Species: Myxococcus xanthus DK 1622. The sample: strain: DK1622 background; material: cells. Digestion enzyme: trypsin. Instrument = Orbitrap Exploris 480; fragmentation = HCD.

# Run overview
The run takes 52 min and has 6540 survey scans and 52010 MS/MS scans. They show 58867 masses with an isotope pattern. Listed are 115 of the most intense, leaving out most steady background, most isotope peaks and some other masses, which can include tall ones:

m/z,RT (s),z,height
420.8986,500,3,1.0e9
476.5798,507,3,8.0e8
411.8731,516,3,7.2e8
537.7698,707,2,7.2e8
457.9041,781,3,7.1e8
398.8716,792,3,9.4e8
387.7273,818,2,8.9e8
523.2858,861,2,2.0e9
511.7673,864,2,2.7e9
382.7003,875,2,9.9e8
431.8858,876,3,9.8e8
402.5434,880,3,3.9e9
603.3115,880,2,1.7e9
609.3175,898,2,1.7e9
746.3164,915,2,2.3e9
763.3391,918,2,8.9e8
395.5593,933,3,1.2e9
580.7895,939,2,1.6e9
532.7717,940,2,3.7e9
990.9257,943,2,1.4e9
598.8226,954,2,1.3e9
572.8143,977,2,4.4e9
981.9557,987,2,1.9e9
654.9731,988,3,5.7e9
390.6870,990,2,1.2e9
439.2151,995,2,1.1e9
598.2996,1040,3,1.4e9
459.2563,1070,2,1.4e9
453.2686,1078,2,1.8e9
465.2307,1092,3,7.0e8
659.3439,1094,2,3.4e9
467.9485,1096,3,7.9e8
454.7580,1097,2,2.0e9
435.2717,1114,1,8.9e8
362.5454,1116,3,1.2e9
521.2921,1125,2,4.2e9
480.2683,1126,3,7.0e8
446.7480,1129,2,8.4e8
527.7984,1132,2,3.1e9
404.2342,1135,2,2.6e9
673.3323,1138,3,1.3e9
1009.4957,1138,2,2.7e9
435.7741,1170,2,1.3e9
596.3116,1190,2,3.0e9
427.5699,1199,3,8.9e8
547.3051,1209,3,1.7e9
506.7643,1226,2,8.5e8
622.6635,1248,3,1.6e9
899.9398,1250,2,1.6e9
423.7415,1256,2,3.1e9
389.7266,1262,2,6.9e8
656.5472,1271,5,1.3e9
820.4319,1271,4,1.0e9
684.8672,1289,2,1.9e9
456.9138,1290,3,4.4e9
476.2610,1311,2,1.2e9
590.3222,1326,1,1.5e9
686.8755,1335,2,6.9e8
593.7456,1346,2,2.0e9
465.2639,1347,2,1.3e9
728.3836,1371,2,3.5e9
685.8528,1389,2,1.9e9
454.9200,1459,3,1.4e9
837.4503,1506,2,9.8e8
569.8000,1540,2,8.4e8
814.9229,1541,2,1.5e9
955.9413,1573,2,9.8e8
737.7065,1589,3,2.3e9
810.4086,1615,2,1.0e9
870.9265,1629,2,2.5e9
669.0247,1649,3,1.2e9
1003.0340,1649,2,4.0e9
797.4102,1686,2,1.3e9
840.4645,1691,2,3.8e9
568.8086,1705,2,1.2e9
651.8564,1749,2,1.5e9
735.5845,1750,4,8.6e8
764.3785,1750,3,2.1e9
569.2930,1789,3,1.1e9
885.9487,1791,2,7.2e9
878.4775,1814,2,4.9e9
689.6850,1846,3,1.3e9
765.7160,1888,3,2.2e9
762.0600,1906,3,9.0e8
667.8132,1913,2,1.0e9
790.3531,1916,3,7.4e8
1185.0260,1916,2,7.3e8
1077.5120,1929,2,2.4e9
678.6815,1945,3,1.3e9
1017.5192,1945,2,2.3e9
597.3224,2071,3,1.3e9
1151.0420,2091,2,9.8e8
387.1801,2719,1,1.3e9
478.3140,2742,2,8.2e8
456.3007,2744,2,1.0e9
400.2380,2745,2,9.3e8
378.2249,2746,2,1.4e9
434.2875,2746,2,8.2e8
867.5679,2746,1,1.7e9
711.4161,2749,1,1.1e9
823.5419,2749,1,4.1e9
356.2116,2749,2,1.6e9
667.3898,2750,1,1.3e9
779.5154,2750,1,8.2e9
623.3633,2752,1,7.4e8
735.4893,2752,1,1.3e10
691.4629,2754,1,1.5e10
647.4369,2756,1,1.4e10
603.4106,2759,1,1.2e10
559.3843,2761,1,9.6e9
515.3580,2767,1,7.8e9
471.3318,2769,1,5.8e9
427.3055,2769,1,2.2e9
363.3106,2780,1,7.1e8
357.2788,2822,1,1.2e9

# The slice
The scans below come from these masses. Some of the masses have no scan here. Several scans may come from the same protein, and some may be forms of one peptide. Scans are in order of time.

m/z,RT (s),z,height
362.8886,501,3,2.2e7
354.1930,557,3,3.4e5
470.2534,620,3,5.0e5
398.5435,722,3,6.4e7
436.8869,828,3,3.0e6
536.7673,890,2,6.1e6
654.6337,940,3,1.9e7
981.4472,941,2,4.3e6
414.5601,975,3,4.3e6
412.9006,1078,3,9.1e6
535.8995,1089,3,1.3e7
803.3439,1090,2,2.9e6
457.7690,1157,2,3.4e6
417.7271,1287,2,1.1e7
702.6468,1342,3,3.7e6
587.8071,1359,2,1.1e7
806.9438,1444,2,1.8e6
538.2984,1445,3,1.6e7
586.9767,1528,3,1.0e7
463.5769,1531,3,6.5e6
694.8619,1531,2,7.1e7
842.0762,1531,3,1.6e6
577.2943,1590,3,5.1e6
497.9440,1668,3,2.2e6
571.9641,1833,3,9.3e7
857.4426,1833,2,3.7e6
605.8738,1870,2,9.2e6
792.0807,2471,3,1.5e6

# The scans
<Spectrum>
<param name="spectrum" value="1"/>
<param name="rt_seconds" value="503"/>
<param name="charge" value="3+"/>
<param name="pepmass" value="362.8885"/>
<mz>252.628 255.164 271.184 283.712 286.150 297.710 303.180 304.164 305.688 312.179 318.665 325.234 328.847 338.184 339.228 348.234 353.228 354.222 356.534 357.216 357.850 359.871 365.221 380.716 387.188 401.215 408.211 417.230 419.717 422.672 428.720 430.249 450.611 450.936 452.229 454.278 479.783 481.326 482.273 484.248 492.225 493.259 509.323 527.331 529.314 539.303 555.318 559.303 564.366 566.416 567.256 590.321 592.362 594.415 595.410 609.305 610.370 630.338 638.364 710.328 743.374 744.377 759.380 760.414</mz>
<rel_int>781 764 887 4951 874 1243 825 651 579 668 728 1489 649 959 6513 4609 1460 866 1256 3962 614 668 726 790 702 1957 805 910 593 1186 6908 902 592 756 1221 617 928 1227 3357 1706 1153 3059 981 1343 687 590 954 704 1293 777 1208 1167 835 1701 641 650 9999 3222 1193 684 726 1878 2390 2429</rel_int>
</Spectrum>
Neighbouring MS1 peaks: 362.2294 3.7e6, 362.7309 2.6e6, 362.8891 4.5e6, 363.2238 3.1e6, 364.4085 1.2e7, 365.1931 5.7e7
Annotation: 590.321: y5 | 760.414: y7 +GL | 380.716: y7²⁺ | 430.249: y8²⁺ +V | 479.783: y9²⁺ +V | 387.188: y3-H2O | 357.216: precursor-NH3³⁺
Candidate sequences:
1. KVVGLGKEEK: 90%
Source protein: ATP-dependent Clp protease proteolytic subunit 1 (clpP1, Q1DAT0) (or a close relative)

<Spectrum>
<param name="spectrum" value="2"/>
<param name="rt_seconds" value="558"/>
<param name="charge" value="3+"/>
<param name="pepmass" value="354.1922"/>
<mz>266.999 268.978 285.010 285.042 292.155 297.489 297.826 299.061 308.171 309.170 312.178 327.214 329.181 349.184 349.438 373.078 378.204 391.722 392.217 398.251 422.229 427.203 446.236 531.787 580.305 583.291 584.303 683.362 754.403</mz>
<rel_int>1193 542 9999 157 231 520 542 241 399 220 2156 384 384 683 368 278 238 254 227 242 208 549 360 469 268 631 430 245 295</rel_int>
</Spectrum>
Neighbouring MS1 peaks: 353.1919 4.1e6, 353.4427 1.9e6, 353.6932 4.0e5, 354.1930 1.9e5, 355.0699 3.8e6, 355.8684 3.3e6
Annotation: 312.178: y2 +HR | 427.203: y3 +D | 583.291: y5 +GV | 292.155: y5²⁺ | 297.489: y8³⁺ +HAV | 308.171: b3 +AVH | 297.826: y8³⁺ iso1
Candidate sequences:
1. AVHAVGVDHR: 60%
2. anything else: 40%
Source protein: Ribonuclease Z (rnz, Q1DEJ2), if the peptide is right

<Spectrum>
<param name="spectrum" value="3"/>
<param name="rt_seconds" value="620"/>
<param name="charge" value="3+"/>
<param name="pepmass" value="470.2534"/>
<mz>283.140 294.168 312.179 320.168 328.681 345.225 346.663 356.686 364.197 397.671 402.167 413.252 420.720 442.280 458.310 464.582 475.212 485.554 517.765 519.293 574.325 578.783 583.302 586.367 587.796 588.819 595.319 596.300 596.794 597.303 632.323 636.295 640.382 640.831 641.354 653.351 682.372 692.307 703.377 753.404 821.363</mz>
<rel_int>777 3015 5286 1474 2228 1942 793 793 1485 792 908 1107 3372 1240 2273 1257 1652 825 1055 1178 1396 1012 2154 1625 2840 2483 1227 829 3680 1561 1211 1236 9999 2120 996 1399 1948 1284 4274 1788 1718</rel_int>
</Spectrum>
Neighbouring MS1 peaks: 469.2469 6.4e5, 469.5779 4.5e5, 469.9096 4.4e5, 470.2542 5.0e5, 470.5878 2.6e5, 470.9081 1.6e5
Annotation: 312.179: y2 +HR | 583.302: y5 +GVD | 682.372: y6 +V | 753.404: y7 +A | 640.831: y12²⁺ | 519.293: b5 | 328.681: b6²⁺ +H | 364.197: b7²⁺ +A | 632.323: y12-NH3²⁺ | 320.168: b6-NH3²⁺ | 464.582: precursor-NH3³⁺
Candidate sequences:
1. KGYAVHAVGVDHR: 99%
Source protein: Ribonuclease Z (rnz, Q1DEJ2)
Probably mixed in: RHPEDGEQLAVR [z=3] - 294.168: b2 | 345.225: y3 | 458.310: y4 | 586.367: y5 | 821.363: b7

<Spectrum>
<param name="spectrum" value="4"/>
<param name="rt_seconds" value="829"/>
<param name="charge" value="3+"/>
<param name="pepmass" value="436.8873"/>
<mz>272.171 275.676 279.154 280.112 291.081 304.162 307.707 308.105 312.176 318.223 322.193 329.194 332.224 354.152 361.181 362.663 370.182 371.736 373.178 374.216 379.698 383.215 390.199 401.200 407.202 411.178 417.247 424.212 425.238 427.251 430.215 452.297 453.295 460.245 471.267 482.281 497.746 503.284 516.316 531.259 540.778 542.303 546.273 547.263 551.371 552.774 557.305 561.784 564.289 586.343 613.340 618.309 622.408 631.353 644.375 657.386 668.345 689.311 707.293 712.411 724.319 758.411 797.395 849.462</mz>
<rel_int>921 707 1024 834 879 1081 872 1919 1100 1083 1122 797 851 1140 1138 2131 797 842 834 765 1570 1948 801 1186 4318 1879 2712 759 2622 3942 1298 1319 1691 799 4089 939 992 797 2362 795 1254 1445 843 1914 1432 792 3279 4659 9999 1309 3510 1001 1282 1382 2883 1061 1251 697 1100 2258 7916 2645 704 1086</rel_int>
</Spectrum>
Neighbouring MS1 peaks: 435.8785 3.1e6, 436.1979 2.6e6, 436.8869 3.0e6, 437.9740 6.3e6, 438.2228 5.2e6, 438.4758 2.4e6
Annotation: 374.216: y3 +QAR | 471.267: y4 +P | 542.303: y5 +A | 613.340: y6 +A | 712.411: y7 +V | 849.462: y8 +H | 425.238: y8²⁺
Candidate sequences:
1. GEC(cam)IHVAAPQAR: 90%
Source protein: Fructokinase (cscK, Q1D7T3)

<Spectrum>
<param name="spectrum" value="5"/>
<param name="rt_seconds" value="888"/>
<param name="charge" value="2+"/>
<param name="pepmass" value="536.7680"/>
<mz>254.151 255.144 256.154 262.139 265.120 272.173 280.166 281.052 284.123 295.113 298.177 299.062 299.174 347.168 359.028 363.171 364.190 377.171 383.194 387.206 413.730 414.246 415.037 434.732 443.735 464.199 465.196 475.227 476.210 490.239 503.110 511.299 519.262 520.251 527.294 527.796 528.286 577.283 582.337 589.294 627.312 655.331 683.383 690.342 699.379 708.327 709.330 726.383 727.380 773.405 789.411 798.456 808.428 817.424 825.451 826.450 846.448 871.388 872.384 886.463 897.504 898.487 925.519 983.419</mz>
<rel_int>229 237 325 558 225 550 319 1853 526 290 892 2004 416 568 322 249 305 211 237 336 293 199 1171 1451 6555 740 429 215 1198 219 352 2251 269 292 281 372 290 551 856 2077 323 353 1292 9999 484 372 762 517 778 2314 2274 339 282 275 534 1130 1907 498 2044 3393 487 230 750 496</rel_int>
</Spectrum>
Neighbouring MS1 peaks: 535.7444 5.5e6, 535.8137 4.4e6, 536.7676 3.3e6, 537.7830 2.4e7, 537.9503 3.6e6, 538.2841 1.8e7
Annotation: 347.168: y3 +DGR | 476.210: y4 +E | 589.294: y5 +L | 690.342: y6 +T | 789.411: y7 +V | 886.463: y8 +P | 443.735: y8²⁺ | 284.123: b3 +GEP | 383.194: b4 +V | 434.732: y8-H2O²⁺ | 280.166: PVT-H2O internal | 298.177: PVT internal | 655.331: PVTLED internal
Candidate sequences:
1. GEPVTLEDGR: 99%
Source protein: Ribonuclease Z (rnz, Q1DEJ2)
Probably mixed in: AQYMISDDK [z=2] - 262.139: y2 | 464.199: y4 | 577.283: y5 | 708.327: y6 | 871.388: y7

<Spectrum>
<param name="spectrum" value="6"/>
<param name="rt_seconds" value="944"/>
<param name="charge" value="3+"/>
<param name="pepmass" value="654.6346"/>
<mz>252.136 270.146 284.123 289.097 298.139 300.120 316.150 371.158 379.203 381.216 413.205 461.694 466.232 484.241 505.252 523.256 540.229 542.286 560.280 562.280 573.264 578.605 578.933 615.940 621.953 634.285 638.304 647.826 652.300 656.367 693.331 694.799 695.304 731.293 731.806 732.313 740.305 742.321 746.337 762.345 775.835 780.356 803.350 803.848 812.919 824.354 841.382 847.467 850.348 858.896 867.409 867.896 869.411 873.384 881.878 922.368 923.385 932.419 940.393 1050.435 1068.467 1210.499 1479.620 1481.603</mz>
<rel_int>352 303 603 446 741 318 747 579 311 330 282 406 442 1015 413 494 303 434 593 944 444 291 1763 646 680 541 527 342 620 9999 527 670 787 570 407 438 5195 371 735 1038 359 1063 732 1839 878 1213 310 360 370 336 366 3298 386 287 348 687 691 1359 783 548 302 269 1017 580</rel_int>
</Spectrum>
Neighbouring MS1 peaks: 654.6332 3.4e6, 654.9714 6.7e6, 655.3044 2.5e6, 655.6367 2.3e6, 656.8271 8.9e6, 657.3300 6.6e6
Annotation: 505.252: y5 | 562.280: y6 +G | 693.331: y7 +M | 695.304: y12²⁺ | 803.350: y14²⁺ +DT | 867.409: y15²⁺ +K | 858.896: y15-NH3²⁺ | 923.385: y16-NH3²⁺
Candidate sequences:
1. VEKDTDRDYFMGASEAK: 90%
Source protein: ATP-dependent Clp protease proteolytic subunit 1 (clpP1, Q1DAT0) (or a close relative)

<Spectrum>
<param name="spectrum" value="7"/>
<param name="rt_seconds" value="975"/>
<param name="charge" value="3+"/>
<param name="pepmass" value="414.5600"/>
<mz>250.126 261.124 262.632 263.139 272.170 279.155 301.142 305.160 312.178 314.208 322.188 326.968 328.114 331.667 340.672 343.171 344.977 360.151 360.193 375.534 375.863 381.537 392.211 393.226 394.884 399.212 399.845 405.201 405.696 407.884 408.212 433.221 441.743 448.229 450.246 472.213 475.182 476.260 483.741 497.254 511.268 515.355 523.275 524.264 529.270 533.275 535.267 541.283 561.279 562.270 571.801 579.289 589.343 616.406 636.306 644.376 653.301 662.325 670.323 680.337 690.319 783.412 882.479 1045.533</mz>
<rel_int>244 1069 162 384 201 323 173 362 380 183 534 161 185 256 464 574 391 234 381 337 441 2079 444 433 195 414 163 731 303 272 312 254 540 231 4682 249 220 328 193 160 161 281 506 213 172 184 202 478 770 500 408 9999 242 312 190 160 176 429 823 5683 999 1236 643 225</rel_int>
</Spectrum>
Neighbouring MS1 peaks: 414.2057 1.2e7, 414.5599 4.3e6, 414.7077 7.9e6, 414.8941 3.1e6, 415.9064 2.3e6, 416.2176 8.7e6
Annotation: 312.178: y2 +HR | 541.283: y4 +QT | 670.323: y5 +E | 783.412: y6 +I | 392.211: y6²⁺ | 882.479: y7 +V | 441.743: y7²⁺ | 1045.533: y8 +Y | 523.275: y8²⁺ | 571.801: y9²⁺ +P | 381.537: y9³⁺ | 360.193: b3 +VPY | 524.264: y4-NH3 | 262.632: y4-NH3²⁺ | 653.301: y5-NH3
Candidate sequences:
1. VPYVIEQTHR: 90%
Source protein: ATP-dependent Clp protease proteolytic subunit 1 (clpP1, Q1DAT0) (or a close relative)

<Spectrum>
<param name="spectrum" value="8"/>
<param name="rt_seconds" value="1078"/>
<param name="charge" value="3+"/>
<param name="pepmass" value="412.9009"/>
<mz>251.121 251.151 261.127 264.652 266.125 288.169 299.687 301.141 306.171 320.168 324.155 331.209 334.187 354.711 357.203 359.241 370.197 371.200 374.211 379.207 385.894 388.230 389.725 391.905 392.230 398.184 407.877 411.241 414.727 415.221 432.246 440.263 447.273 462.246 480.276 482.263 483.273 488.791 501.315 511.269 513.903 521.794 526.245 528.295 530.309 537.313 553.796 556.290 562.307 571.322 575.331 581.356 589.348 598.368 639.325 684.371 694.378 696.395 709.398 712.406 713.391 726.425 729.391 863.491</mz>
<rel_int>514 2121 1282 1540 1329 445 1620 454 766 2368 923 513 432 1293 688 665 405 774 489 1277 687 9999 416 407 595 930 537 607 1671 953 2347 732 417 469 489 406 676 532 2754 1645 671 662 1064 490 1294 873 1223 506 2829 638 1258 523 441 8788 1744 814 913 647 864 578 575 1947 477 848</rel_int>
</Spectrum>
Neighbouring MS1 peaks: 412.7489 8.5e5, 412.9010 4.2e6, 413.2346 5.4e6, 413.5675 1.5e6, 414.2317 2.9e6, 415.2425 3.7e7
Annotation: 331.209: y3 +GVR | 388.230: y4 +G | 501.315: y5 +L | 598.368: y6 +P | 299.687: y6²⁺ | 726.425: y7 +Q | 863.491: y8 +H | 432.246: y8²⁺ | 488.791: y9²⁺ +I | 562.307: y10²⁺ +M(ox) | 261.127: b2 +IM(ox) | 374.211: b3 +I | 511.269: b4 +H | 639.325: b5 +Q | 320.168: b5²⁺ | 482.263: b9²⁺ | 371.200: y4-NH3 | 709.398: y7-NH3 | 480.276: y9-NH3²⁺ | 530.309: y10-CH4SO²⁺ | 553.796: y10-NH3²⁺ | 447.273: b4-CH4SO | 575.331: b5-CH4SO | 483.273: a4 | 251.151: IH internal | 266.125: HQ internal | 379.207: IHQ internal | 398.184: M(ox)IH internal | 526.245: M(ox)IHQ internal
Candidate sequences:
1. IM(ox)IHQPLGGVR: 99%
Source protein: ATP-dependent Clp protease proteolytic subunit 1 (clpP1, Q1DAT0) (or a close relative)

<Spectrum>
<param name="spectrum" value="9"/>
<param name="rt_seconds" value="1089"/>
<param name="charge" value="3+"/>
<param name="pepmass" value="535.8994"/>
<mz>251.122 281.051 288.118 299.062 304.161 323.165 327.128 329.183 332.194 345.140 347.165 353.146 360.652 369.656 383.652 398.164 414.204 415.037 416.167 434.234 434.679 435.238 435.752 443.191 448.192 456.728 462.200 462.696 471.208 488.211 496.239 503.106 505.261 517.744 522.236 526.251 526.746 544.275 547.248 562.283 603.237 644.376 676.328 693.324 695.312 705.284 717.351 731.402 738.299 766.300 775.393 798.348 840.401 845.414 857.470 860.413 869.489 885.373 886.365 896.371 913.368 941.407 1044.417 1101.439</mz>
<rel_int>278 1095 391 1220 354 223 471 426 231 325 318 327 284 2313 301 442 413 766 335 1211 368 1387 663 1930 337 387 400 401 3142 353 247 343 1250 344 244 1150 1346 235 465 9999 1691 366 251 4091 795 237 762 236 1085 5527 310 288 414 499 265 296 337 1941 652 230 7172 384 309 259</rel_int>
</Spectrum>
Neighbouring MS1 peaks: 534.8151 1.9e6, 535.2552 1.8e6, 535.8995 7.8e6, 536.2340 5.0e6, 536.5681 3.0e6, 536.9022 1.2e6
Against scan 6, the neutral mass is about 356.21 Da lighter. Recurring here: that scan's y5, y6, y7 and y12²⁺.
Annotation: 505.261: y5 | 562.283: y6 +G | 693.324: y7 +M | 347.165: y7²⁺ | 840.401: y8 +F | 695.312: y12²⁺ | 488.211: b4 | 603.237: b5 +D | 766.300: b6 +Y | 383.652: b6²⁺ | 913.368: b7 +F | 1044.417: b8 +M | 1101.439: b9 +G | 329.183: y3-H2O | 544.275: y6-H2O | 885.373: a7 | 288.118: ASE internal | 345.140: GASE internal
Candidate sequences:
1. DTDRDYFMGASEAK: 99%
Source protein: ATP-dependent Clp protease proteolytic subunit 1 (clpP1, Q1DAT0) (or a close relative)

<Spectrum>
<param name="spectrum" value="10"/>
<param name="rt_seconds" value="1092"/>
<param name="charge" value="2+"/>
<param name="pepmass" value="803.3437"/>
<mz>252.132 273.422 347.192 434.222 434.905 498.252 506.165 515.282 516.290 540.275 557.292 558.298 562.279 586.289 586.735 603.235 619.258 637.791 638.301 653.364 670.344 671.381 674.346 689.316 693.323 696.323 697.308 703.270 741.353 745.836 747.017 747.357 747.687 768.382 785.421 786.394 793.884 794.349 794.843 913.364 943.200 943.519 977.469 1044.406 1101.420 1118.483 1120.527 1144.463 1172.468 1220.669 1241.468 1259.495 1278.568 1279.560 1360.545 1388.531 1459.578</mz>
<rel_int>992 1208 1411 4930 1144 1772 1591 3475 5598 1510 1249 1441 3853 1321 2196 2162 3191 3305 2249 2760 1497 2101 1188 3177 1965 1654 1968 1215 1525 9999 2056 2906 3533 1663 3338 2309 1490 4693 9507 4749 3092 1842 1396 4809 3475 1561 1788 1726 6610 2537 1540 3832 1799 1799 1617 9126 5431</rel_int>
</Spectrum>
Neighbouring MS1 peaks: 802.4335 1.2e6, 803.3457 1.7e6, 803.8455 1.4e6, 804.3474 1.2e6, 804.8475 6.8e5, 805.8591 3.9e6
The same neutral mass as scan 9, in a different charge state and at about the same time. The peaks in common include that scan's b5, b7, b8, b9, y6 and y7.
Annotation: 347.192: y3 +EAK | 434.222: y4 +S | 562.279: y6 +GA | 693.323: y7 +M | 1118.483: y10 +DYF | 637.791: y11²⁺ +R | 745.836: y13²⁺ +TD | 603.235: b5 | 913.364: b7 +YF | 1044.406: b8 +M | 1101.420: b9 +G | 1172.468: b10 +A | 586.735: b10²⁺ | 1259.495: b11 +S | 1388.531: b12 +E | 1459.578: b13 +A | 1241.468: b11-H2O | 1144.463: a10 | 1360.545: a12 | 794.349: precursor-H2O²⁺ | 794.843: precursor-NH3²⁺
Candidate sequences:
1. DTDRDYFMGASEAK: 99%
Source protein: ATP-dependent Clp protease proteolytic subunit 1 (clpP1, Q1DAT0) (or a close relative)

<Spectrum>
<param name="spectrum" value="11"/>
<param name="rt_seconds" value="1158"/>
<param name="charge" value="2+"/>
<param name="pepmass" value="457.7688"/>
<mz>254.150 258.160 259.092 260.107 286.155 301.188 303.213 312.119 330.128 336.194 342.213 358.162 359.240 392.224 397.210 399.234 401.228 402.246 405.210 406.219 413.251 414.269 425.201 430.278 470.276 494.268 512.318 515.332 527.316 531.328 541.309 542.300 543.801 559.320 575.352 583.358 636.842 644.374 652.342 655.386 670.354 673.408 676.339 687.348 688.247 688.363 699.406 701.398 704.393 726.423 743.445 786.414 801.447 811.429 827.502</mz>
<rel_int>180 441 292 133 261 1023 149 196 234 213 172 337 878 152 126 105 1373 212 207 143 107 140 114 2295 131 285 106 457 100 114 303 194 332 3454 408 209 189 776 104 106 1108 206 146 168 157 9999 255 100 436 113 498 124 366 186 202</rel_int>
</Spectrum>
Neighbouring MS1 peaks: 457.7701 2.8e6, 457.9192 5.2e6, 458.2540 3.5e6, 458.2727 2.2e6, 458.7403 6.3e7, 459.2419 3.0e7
Annotation: 575.352: y5 | 704.393: y6 +E | 801.447: y7 +P | 401.228: y7²⁺ | 392.224: y7-H2O²⁺
Candidate sequences:
1. LPESLTVR: 90%
Source protein: Exopolysaccharide synthesis protein ExoD (exoD, Q1CW58)
Probably mixed in: VWVC(cam)KGEVLPGK [z=3] - 286.155: b2 | 301.188: y3 | 414.269: y4 | 699.406: y7 | 827.502: y8

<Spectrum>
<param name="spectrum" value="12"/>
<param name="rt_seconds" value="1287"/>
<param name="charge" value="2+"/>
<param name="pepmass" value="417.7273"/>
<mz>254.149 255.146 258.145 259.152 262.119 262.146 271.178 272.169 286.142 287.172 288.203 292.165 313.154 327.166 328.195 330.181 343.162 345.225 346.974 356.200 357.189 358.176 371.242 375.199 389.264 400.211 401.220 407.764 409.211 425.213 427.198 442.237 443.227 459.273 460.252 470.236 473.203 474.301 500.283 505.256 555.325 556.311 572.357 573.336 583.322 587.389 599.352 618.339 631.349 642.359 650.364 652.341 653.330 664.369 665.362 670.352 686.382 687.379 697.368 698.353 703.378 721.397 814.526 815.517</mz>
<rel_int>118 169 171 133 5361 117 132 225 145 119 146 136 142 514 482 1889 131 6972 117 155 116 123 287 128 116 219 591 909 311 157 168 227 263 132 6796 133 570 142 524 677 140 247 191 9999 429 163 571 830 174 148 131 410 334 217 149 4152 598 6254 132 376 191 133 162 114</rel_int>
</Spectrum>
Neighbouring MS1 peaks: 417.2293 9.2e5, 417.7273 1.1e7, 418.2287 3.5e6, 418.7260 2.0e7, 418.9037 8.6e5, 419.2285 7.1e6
Annotation: 345.225: y3 +VAR | 460.252: y4 +D | 573.336: y5 +L | 287.172: y5²⁺ | 687.379: y6 +N | 262.119: b2 +FN | 375.199: b3 +L | 328.195: y3-NH3 | 442.237: y4-H2O | 443.227: y4-NH3 | 555.325: y5-H2O | 556.311: y5-NH3 | 670.352: y6-NH3 | 357.189: b3-H2O | 358.176: b3-NH3 | 473.203: b4-NH3 | 409.211: precursor-NH3²⁺ | 286.142: DVA internal | 343.162: NLD internal
Candidate sequences:
1. FNLDVAR: 95%
Source protein: Ribonuclease Z (rnz, Q1DEJ2)

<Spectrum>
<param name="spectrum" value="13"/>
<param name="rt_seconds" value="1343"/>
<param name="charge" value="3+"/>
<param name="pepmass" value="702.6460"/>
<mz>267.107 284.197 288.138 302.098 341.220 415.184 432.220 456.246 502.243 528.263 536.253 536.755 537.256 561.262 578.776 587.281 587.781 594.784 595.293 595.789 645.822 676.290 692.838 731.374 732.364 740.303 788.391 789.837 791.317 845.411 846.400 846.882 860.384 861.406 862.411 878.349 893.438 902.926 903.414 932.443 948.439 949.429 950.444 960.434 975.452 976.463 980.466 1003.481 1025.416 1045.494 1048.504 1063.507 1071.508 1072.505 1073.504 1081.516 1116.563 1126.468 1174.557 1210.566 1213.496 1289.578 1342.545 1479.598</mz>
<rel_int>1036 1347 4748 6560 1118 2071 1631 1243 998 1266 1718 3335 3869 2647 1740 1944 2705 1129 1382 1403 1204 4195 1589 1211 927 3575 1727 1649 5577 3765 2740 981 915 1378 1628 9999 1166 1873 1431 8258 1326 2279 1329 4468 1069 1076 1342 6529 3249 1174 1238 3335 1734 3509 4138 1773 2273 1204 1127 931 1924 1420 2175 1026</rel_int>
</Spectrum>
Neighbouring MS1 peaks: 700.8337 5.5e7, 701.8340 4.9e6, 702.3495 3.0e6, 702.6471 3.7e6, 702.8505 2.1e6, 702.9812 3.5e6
Annotation: 432.220: y3 +QER | 561.262: y4 +E | 676.290: y5 +D | 791.317: y6 +D | 878.349: y7 +S | 1025.416: y8 +F | 1126.468: y9 +T | 1213.496: y10 +S | 1342.545: y11 +E | 1479.598: y12 +H | 740.303: y12²⁺ | 789.837: y13²⁺ +V | 902.926: y15²⁺ +LL | 960.434: y16²⁺ +D | 302.098: b3 +DAD | 415.184: b4 +L | 528.263: b5 +L | 893.438: b8 +VHE | 980.466: b9 +S | 1081.516: b10 +T | 1063.507: b10-H2O | 1210.566: b11-H2O | 267.107: HE internal
Candidate sequences:
1. DADLLVHESTFSDDEQER: 99%
Source protein: Ribonuclease Z (rnz, Q1DEJ2)
Probably mixed in: MGVLASGGDADALAR [z=2] - 288.138: b3 | 731.374: y7 | 788.391: y8 | 845.411: y9 | 932.443: y10 | 1003.481: y11 | 1116.563: y12

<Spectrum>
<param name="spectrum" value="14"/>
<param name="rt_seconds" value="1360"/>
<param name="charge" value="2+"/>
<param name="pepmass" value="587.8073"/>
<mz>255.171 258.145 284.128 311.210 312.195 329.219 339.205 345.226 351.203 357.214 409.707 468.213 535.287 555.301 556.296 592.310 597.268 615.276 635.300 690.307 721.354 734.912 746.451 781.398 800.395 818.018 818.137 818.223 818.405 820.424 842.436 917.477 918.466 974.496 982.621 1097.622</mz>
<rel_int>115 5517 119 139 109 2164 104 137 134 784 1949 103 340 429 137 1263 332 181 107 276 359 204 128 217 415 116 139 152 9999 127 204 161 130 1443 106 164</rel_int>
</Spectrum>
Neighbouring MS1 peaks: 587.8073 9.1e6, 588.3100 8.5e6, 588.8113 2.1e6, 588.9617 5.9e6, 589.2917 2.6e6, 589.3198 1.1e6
Annotation: 351.203: y3 +FGK | 535.287: y5 +PS | 592.310: y6 +G | 721.354: y7 +E | 818.405: y8 +P | 409.707: y8²⁺ | 917.477: y9 +V | 974.496: y10 +G | 258.145: b3 +SLG | 357.214: b4 +V | 800.395: y8-H2O | 339.205: b4-H2O | 329.219: a4 | 468.213: PEGPS internal | 615.276: PEGPSF internal
Candidate sequences:
1. SLGVPEGPSFGK: 99%
Source protein: Ribonuclease Z (rnz, Q1DEJ2)

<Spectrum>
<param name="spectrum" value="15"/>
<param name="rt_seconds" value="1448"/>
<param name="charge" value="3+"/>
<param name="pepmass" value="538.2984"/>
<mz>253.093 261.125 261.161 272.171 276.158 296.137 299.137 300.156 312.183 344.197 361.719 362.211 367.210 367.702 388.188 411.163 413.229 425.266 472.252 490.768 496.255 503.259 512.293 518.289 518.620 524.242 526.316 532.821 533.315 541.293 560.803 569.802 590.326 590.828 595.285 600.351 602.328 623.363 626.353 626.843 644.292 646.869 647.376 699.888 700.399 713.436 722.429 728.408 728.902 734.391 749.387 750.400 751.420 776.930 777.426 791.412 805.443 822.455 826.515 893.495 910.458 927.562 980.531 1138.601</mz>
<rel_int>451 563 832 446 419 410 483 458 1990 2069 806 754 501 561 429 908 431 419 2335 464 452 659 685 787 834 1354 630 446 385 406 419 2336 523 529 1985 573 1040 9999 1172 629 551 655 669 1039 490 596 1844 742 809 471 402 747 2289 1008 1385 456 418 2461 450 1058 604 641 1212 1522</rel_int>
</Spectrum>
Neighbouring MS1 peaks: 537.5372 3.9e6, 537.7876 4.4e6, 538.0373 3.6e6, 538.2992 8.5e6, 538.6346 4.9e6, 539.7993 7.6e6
Annotation: 312.183: y2 +HR | 425.266: y3 +L | 526.316: y4 +T | 623.363: y5 +P | 751.420: y6 +Q | 822.455: y7 +A | 893.495: y8 +A | 980.531: y9 +S | 490.768: y9²⁺ | 541.293: y10²⁺ +T | 1138.601: y11 +G | 569.802: y11²⁺ | 626.353: y12²⁺ +L | 699.888: y13²⁺ +F | 750.400: y14²⁺ +T | 362.211: b3 +LTF | 734.391: y6-NH3 | 367.210: y6-H2O²⁺ | 367.702: y6-NH3²⁺ | 805.443: y7-NH3 | 560.803: y11-H2O²⁺ | 344.197: b3-H2O | 261.161: FL internal
Candidate sequences:
1. LTFLGTSAAQPTLHR: 99%
Source protein: Ribonuclease Z (rnz, Q1DEJ2)
Probably mixed in: SHADLAPYIDHTLLKPEAR [z=4] - 296.137: b3 | 411.163: b4 | 472.252: y4 | 595.285: b6 | 600.351: y5 | 713.436: y6 | 826.515: y7 | 927.562: y8

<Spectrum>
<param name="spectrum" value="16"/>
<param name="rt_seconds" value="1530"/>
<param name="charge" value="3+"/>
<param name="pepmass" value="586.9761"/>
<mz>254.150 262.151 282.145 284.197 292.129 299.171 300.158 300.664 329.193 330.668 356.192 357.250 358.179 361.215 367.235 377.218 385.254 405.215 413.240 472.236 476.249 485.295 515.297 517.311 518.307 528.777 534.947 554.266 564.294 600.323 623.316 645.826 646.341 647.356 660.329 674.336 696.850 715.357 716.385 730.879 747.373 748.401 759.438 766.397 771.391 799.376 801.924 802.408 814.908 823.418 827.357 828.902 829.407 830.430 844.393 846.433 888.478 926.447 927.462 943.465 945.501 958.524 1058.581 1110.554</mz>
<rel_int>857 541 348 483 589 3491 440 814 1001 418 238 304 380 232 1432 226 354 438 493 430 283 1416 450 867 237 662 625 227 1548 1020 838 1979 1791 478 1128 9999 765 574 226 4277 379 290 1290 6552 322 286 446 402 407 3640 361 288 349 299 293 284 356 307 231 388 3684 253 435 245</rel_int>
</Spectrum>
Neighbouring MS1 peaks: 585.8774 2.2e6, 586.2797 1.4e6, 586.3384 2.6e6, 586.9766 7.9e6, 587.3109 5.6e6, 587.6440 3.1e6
Annotation: 329.193: y3 +PGR | 485.295: y4 +R | 600.323: y5 +D | 300.664: y5²⁺ | 358.179: y6²⁺ +D | 844.393: y7 +E | 943.465: y8 +V | 472.236: y8²⁺ | 528.777: y9²⁺ +L | 564.294: y10²⁺ +A | 645.826: y11²⁺ +Y | 674.336: y12²⁺ +G | 730.879: y13²⁺ +L | 766.397: y14²⁺ +A | 823.418: y15²⁺ +N | 299.171: b3 +INA | 827.357: y7-NH3 | 1110.554: y10-NH3 | 814.908: y15-NH3²⁺ | 282.145: b3-NH3 | 292.129: GYA internal | 356.192: NALG internal | 405.215: ALGY internal
Candidate sequences:
1. INALGYALVEDDRPGR: 99%
Source protein: Ribonuclease Z (rnz, Q1DEJ2)
Probably mixed in: LLGEIEGVSVR [z=2] - 284.197: b3 | 413.240: b4 | 517.311: y5 | 759.438: y7 | 888.478: y8 | 945.501: y9 | 1058.581: y10

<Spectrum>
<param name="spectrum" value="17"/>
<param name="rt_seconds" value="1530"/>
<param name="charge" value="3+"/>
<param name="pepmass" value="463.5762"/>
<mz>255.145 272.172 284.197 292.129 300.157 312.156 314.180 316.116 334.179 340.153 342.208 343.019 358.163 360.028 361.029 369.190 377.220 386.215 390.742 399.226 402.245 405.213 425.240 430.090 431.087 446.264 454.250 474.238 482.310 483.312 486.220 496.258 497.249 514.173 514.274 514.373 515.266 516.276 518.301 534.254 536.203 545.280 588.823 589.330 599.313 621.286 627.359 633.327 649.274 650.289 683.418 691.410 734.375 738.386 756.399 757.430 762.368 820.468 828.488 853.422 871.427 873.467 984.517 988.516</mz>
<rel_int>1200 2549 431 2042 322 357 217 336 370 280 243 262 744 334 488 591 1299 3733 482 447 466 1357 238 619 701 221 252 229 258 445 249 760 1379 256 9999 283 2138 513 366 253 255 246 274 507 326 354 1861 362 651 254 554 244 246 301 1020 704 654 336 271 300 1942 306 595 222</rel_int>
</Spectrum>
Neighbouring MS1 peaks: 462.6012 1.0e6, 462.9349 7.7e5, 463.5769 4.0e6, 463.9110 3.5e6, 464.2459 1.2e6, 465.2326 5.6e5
Annotation: 272.172: y2 +PR | 386.215: y3 +N | 514.274: y4 +Q | 627.359: y5 +I | 314.180: y5²⁺ | 756.399: y6 +E | 871.427: y7 +D | 984.517: y8 +I | 292.129: b3 +AYG | 405.213: b4 +I | 518.301: b5 +I | 633.327: b6 +D | 762.368: b7 +E | 255.145: y2-NH3 | 369.190: y3-NH3 | 497.249: y4-NH3 | 738.386: y6-H2O | 853.422: y7-H2O | 377.220: a4 | 734.375: a7 | 284.197: GII internal | 340.153: IDE-H2O internal | 358.163: IDE internal | 399.226: GIID internal | 486.220: DEIQ internal
Candidate sequences:
1. AYGIIDEIQNPR: 99%
Source protein: ATP-dependent Clp protease proteolytic subunit 1 (clpP1, Q1DAT0) (or a close relative)

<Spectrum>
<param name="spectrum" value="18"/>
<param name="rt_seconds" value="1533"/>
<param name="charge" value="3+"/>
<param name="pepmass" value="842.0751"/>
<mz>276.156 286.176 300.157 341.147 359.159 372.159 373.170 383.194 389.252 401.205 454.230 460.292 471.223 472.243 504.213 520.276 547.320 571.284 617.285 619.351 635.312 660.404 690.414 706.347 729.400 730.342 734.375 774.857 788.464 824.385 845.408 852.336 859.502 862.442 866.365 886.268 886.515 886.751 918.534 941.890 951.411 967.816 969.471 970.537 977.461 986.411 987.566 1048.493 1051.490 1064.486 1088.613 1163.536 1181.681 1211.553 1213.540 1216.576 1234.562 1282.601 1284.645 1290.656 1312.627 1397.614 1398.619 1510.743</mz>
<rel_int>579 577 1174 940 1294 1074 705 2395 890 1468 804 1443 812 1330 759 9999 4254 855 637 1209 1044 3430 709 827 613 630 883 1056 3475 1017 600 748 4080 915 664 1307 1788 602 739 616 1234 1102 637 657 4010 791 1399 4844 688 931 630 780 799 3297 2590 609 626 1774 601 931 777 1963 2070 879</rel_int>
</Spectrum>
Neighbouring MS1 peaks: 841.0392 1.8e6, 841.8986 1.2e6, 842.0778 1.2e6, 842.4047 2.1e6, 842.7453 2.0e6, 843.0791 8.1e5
Annotation: 389.252: y3 +TLR | 460.292: y4 +A | 547.320: y5 +S | 660.404: y6 +L | 788.464: y7 +Q | 859.502: y8 +A | 987.566: y9 +Q | 1088.613: y10 +T | 1290.656: y12 +SD | 977.461: y19²⁺ | 373.170: b4 | 571.284: b6 +PT | 1234.562: b13 | 970.537: y9-NH3 | 824.385: b9-H2O | 286.176: ATL internal | 359.159: PSSS internal | 383.194: TPSP internal
Candidate sequences:
1. STPSPTPSSSTGFSDTQAQLSATLR: 90%
Source protein: Exopolysaccharide synthesis protein ExoD (exoD, Q1CW58)

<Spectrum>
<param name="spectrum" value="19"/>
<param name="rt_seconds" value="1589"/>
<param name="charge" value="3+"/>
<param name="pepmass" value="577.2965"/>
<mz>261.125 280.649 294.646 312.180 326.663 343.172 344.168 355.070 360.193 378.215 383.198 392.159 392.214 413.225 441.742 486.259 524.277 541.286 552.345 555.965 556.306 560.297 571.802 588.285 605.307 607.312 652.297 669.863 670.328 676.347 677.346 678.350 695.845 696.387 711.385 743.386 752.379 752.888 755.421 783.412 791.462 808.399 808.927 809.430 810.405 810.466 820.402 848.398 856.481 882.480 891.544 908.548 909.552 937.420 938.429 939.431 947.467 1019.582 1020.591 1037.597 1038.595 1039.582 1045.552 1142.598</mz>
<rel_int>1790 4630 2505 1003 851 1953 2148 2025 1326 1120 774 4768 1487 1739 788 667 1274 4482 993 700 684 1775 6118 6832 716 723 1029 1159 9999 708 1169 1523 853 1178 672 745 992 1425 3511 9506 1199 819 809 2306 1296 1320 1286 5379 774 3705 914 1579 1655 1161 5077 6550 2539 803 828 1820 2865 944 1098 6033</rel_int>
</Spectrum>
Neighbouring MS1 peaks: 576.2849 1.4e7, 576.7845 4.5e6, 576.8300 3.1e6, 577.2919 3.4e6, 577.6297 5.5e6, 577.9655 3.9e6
Against scan 7, the neutral mass is about 488.21 Da heavier. Shared peaks include scan 7's y4, y5, y6, y6²⁺, y7, y7²⁺, y8 and y9²⁺. Shifted by that mass: scan 7's b3 to 848.398 (b7 here).
Annotation: 312.180: y2 +HR | 413.225: y3 +T | 541.286: y4 +Q | 670.328: y5 +E | 783.412: y6 +I | 392.214: y6²⁺ | 882.480: y7 +V | 441.742: y7²⁺ | 1045.552: y8 +Y | 1142.598: y9 +P | 571.802: y9²⁺ | 669.863: y11²⁺ +PV | 743.386: y12²⁺ +M(ox) | 392.159: b3 +PFM(ox) | 588.285: b5 +PV | 848.398: b7 +PY | 947.467: b8 +V | 326.663: y5-H2O²⁺ | 383.198: y6-H2O²⁺ | 711.385: y12-CH4SO²⁺ | 808.399: y13-NH3²⁺ | 820.402: a7 | 555.965: precursor-CH4SO³⁺ | 261.125: PY internal | 360.193: VPY internal
Candidate sequences:
1. PFM(ox)PVPYVIEQTHR: 99%
Source protein: ATP-dependent Clp protease proteolytic subunit 1 (clpP1, Q1DAT0) (or a close relative)

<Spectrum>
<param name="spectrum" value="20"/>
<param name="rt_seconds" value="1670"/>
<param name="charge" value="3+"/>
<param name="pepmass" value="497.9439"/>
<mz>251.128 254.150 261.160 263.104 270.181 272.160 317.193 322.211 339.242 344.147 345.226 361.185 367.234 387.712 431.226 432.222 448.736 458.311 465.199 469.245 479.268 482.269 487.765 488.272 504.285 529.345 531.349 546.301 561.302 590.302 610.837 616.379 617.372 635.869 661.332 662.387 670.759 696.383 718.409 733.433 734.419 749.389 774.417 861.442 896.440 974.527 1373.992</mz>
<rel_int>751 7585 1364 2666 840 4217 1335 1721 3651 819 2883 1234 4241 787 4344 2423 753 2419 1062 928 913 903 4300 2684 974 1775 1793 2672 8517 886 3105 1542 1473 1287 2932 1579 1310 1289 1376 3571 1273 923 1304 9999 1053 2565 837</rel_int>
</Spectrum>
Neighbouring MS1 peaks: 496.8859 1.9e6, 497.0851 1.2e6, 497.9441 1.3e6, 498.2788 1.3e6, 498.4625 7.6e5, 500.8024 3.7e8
Annotation: 361.185: y3 +GER | 546.301: y5 +GK | 661.332: y6 +D | 774.417: y7 +L | 387.712: y7²⁺ | 861.442: y8 +S | 431.226: y8²⁺ | 974.527: y9 +I | 487.765: y9²⁺ | 561.302: y10²⁺ +F | 610.837: y11²⁺ +V | 272.160: b3 +TGL | 718.409: b7 | 254.150: b3-H2O | 261.160: FI internal | 270.181: GLV internal
Candidate sequences:
1. TGLVFISLDGKGER: 99%
Source protein: Fructokinase (cscK, Q1D7T3)

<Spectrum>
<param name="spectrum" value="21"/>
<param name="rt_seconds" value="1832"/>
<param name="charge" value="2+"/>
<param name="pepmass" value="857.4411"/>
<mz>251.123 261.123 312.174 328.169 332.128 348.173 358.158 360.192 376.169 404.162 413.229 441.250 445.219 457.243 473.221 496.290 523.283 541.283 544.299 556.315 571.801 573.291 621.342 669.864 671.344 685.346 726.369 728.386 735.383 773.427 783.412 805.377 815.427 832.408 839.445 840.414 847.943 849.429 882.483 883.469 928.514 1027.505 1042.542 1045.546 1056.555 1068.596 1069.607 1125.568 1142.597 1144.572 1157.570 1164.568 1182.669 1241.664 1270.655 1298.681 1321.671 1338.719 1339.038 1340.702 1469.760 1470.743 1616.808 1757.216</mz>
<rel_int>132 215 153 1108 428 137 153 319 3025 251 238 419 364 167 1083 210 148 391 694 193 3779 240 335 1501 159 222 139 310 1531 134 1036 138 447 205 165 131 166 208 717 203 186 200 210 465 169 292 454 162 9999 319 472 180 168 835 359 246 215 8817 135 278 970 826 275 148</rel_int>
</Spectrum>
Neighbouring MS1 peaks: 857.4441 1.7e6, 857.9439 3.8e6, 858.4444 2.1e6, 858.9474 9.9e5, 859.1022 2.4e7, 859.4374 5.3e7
Relative to scan 19, the neutral mass is about 16.00 Da lighter. The peaks in common include that scan's y3, y4, y6, y7, y8, y9, y9²⁺ and y11²⁺. Shifted by that mass, divided by the ion's charge: that scan's b3 to 376.169, b7 to 832.408, y12²⁺ to 735.383.
Annotation: 312.174: y2 +HR | 413.229: y3 +T | 541.283: y4 +Q | 783.412: y6 +IE | 882.483: y7 +V | 1045.546: y8 +Y | 523.283: y8²⁺ | 1142.597: y9 +P | 571.801: y9²⁺ | 1241.664: y10 +V | 621.342: y10²⁺ | 1338.719: y11 +P | 669.864: y11²⁺ | 1469.760: y12 +M | 735.383: y12²⁺ | 1616.808: y13 +F | 376.169: b3 +PFM | 473.221: b4 +P | 832.408: b7 +VPY | 1125.568: y9-NH3 | 726.369: y12-H2O²⁺ | 358.158: b3-H2O | 348.173: a3 | 261.123: PY internal | 328.169: MPV internal | 360.192: VPY internal | 457.243: PVPY internal | 556.315: PVPYV internal
Candidate sequences:
1. PFMPVPYVIEQTHR: 99%
Source protein: ATP-dependent Clp protease proteolytic subunit 1 (clpP1, Q1DAT0) (or a close relative)

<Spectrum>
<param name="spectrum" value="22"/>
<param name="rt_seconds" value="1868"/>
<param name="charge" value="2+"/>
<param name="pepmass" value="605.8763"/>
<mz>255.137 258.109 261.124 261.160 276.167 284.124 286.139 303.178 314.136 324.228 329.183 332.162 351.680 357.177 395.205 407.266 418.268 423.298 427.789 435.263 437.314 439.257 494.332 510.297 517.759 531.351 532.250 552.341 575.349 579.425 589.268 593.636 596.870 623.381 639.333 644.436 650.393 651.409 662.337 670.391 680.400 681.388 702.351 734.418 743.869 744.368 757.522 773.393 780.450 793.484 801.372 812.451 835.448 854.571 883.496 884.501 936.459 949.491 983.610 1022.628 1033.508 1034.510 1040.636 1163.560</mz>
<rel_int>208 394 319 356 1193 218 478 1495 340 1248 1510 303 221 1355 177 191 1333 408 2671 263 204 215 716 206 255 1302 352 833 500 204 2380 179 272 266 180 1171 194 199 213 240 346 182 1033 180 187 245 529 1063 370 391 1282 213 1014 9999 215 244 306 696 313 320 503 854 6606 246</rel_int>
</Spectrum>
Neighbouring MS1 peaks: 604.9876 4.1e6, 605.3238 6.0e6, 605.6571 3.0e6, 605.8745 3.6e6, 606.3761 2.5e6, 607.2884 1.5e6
Annotation: 418.268: y4 | 1040.636: y10 | 494.332: b5 | 793.484: b8 +DLA | 1022.628: y10-H2O | 596.870: precursor-H2O²⁺
Candidate sequences:
1. IGPLIDLASALK: 70%
2. IGPLIDALSALK: 5%
3. anything else: 25%
The peaks leave doubt about the order of one residue pair.
Source protein: Uncharacterized protein (BHS09_18770, A0AAE6KT47), if the peptide is right
Probably mixed in: VEPLLVEPYALGNDQR [z=3] - 303.178: y2 | 439.257: b4 | 532.250: y4 | 552.341: b5 | 589.268: y5 | 651.409: b6 | 702.351: y6 | 773.393: y7 | 780.450: b7 | 936.459: y8 | 1033.508: y9

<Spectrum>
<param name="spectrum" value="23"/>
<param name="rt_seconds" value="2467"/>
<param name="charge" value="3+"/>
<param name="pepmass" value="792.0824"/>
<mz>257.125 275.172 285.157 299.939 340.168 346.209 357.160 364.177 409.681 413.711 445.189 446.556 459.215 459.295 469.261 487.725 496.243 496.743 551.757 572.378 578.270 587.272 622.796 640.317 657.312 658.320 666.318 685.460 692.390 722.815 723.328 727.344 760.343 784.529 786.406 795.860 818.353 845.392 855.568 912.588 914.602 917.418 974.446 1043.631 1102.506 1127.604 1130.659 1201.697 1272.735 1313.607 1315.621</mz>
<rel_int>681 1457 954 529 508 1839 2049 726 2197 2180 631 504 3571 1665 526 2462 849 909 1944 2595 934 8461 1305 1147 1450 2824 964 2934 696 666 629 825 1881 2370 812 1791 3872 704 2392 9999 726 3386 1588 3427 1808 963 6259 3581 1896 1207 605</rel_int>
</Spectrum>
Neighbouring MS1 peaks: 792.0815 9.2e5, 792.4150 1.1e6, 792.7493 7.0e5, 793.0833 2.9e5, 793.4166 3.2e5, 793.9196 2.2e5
Annotation: 275.172: y3 +GAK | 346.209: y4 +A | 459.295: y5 +L | 572.378: y6 +L | 685.460: y7 +L | 784.529: y8 +V | 855.568: y9 +A | 912.588: y10 +G | 1043.631: y11 +M | 1130.659: y12 +S | 1201.697: y13 +A | 1272.735: y14 +A | 357.160: b3 +C(cam)PV | 658.320: b6 +STI | 818.353: b7 +C(cam) | 917.418: b8 +V | 974.446: b9 +G | 1102.506: b10 +Q | 692.390: y15-NH3²⁺ | 640.317: b6-H2O | 1313.607: b13-H2O | 786.406: precursor-NH3³⁺ | 257.125: GQA internal | 285.157: VGQ internal | 445.189: C(cam)VGQ internal
Candidate sequences:
1. C(cam)PVSTIC(cam)VGQAASMGAVLLLAGAK: 85%
2. PC(cam)VSTIC(cam)VGQAASMGAVLLLAGAK: 15%
The peaks leave doubt about the order of one residue pair.
Source protein: ATP-dependent Clp protease proteolytic subunit 1 (clpP1, Q1DAT0) (or a close relative)

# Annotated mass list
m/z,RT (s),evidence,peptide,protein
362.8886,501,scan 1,KVVGLGKEEK,clpP1 (or a close relative)
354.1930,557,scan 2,AVHAVGVDHR (uncertain),"rnz, if the peptide is right"
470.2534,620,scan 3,KGYAVHAVGVDHR,rnz
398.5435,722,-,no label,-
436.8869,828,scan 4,GEC(cam)IHVAAPQAR,cscK
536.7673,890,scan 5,GEPVTLEDGR,rnz
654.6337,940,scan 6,VEKDTDRDYFMGASEAK,clpP1 (or a close relative)
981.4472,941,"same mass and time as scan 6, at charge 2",VEKDTDRDYFMGASEAK,clpP1 (or a close relative)
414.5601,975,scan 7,VPYVIEQTHR,clpP1 (or a close relative)
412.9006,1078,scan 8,IM(ox)IHQPLGGVR,clpP1 (or a close relative)
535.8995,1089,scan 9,DTDRDYFMGASEAK,clpP1 (or a close relative)
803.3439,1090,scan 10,DTDRDYFMGASEAK,clpP1 (or a close relative)
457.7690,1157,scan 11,LPESLTVR,exoD
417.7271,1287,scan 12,FNLDVAR,rnz
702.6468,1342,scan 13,DADLLVHESTFSDDEQER,rnz
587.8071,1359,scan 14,SLGVPEGPSFGK,rnz
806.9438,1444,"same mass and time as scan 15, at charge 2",LTFLGTSAAQPTLHR,rnz
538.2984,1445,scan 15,LTFLGTSAAQPTLHR,rnz
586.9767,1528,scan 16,INALGYALVEDDRPGR,rnz
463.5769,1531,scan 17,AYGIIDEIQNPR,clpP1 (or a close relative)
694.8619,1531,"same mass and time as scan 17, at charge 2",AYGIIDEIQNPR,clpP1 (or a close relative)
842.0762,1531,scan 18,STPSPTPSSSTGFSDTQAQLSATLR,exoD
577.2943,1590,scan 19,PFM(ox)PVPYVIEQTHR,clpP1 (or a close relative)
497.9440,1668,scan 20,TGLVFISLDGKGER,cscK
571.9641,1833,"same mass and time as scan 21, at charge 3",PFMPVPYVIEQTHR,clpP1 (or a close relative)
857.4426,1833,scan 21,PFMPVPYVIEQTHR,clpP1 (or a close relative)
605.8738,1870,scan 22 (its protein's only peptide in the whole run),IGPLIDLASALK (uncertain),"Uncharacterized protein (A0AAE6KT47), if the peptide is right (rests on one peptide)"
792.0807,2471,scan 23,C(cam)PVSTIC(cam)VGQAASMGAVLLLAGAK,clpP1 (or a close relative)

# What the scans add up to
- Scans 1, 6, 7, 8, 9, 10, 17, 19, 21 and 23: 8 peptides of ATP-dependent Clp protease proteolytic subunit 1 (clpP1, Q1DAT0). These scans cover residues 2-15, 88-111, 122-132 and 167-205 of its 206 residues. Each could also come from a close relative.
- Scans 3, 5, 12, 13, 14, 15 and 16: 7 peptides of Ribonuclease Z (rnz, Q1DEJ2). These scans cover residues 6-20, 128-175, 179-188 and 223-240 of its 307 residues. Scan 2 may belong here too.
- Scans 4 and 20: 2 peptides of Fructokinase (cscK, Q1D7T3). These scans cover residues 99-112 and 249-260 of its 340 residues.
- Scans 11 and 18: 2 peptides of Exopolysaccharide synthesis protein ExoD (exoD, Q1CW58). These scans cover residues 2-26 and 32-39 of its 222 residues.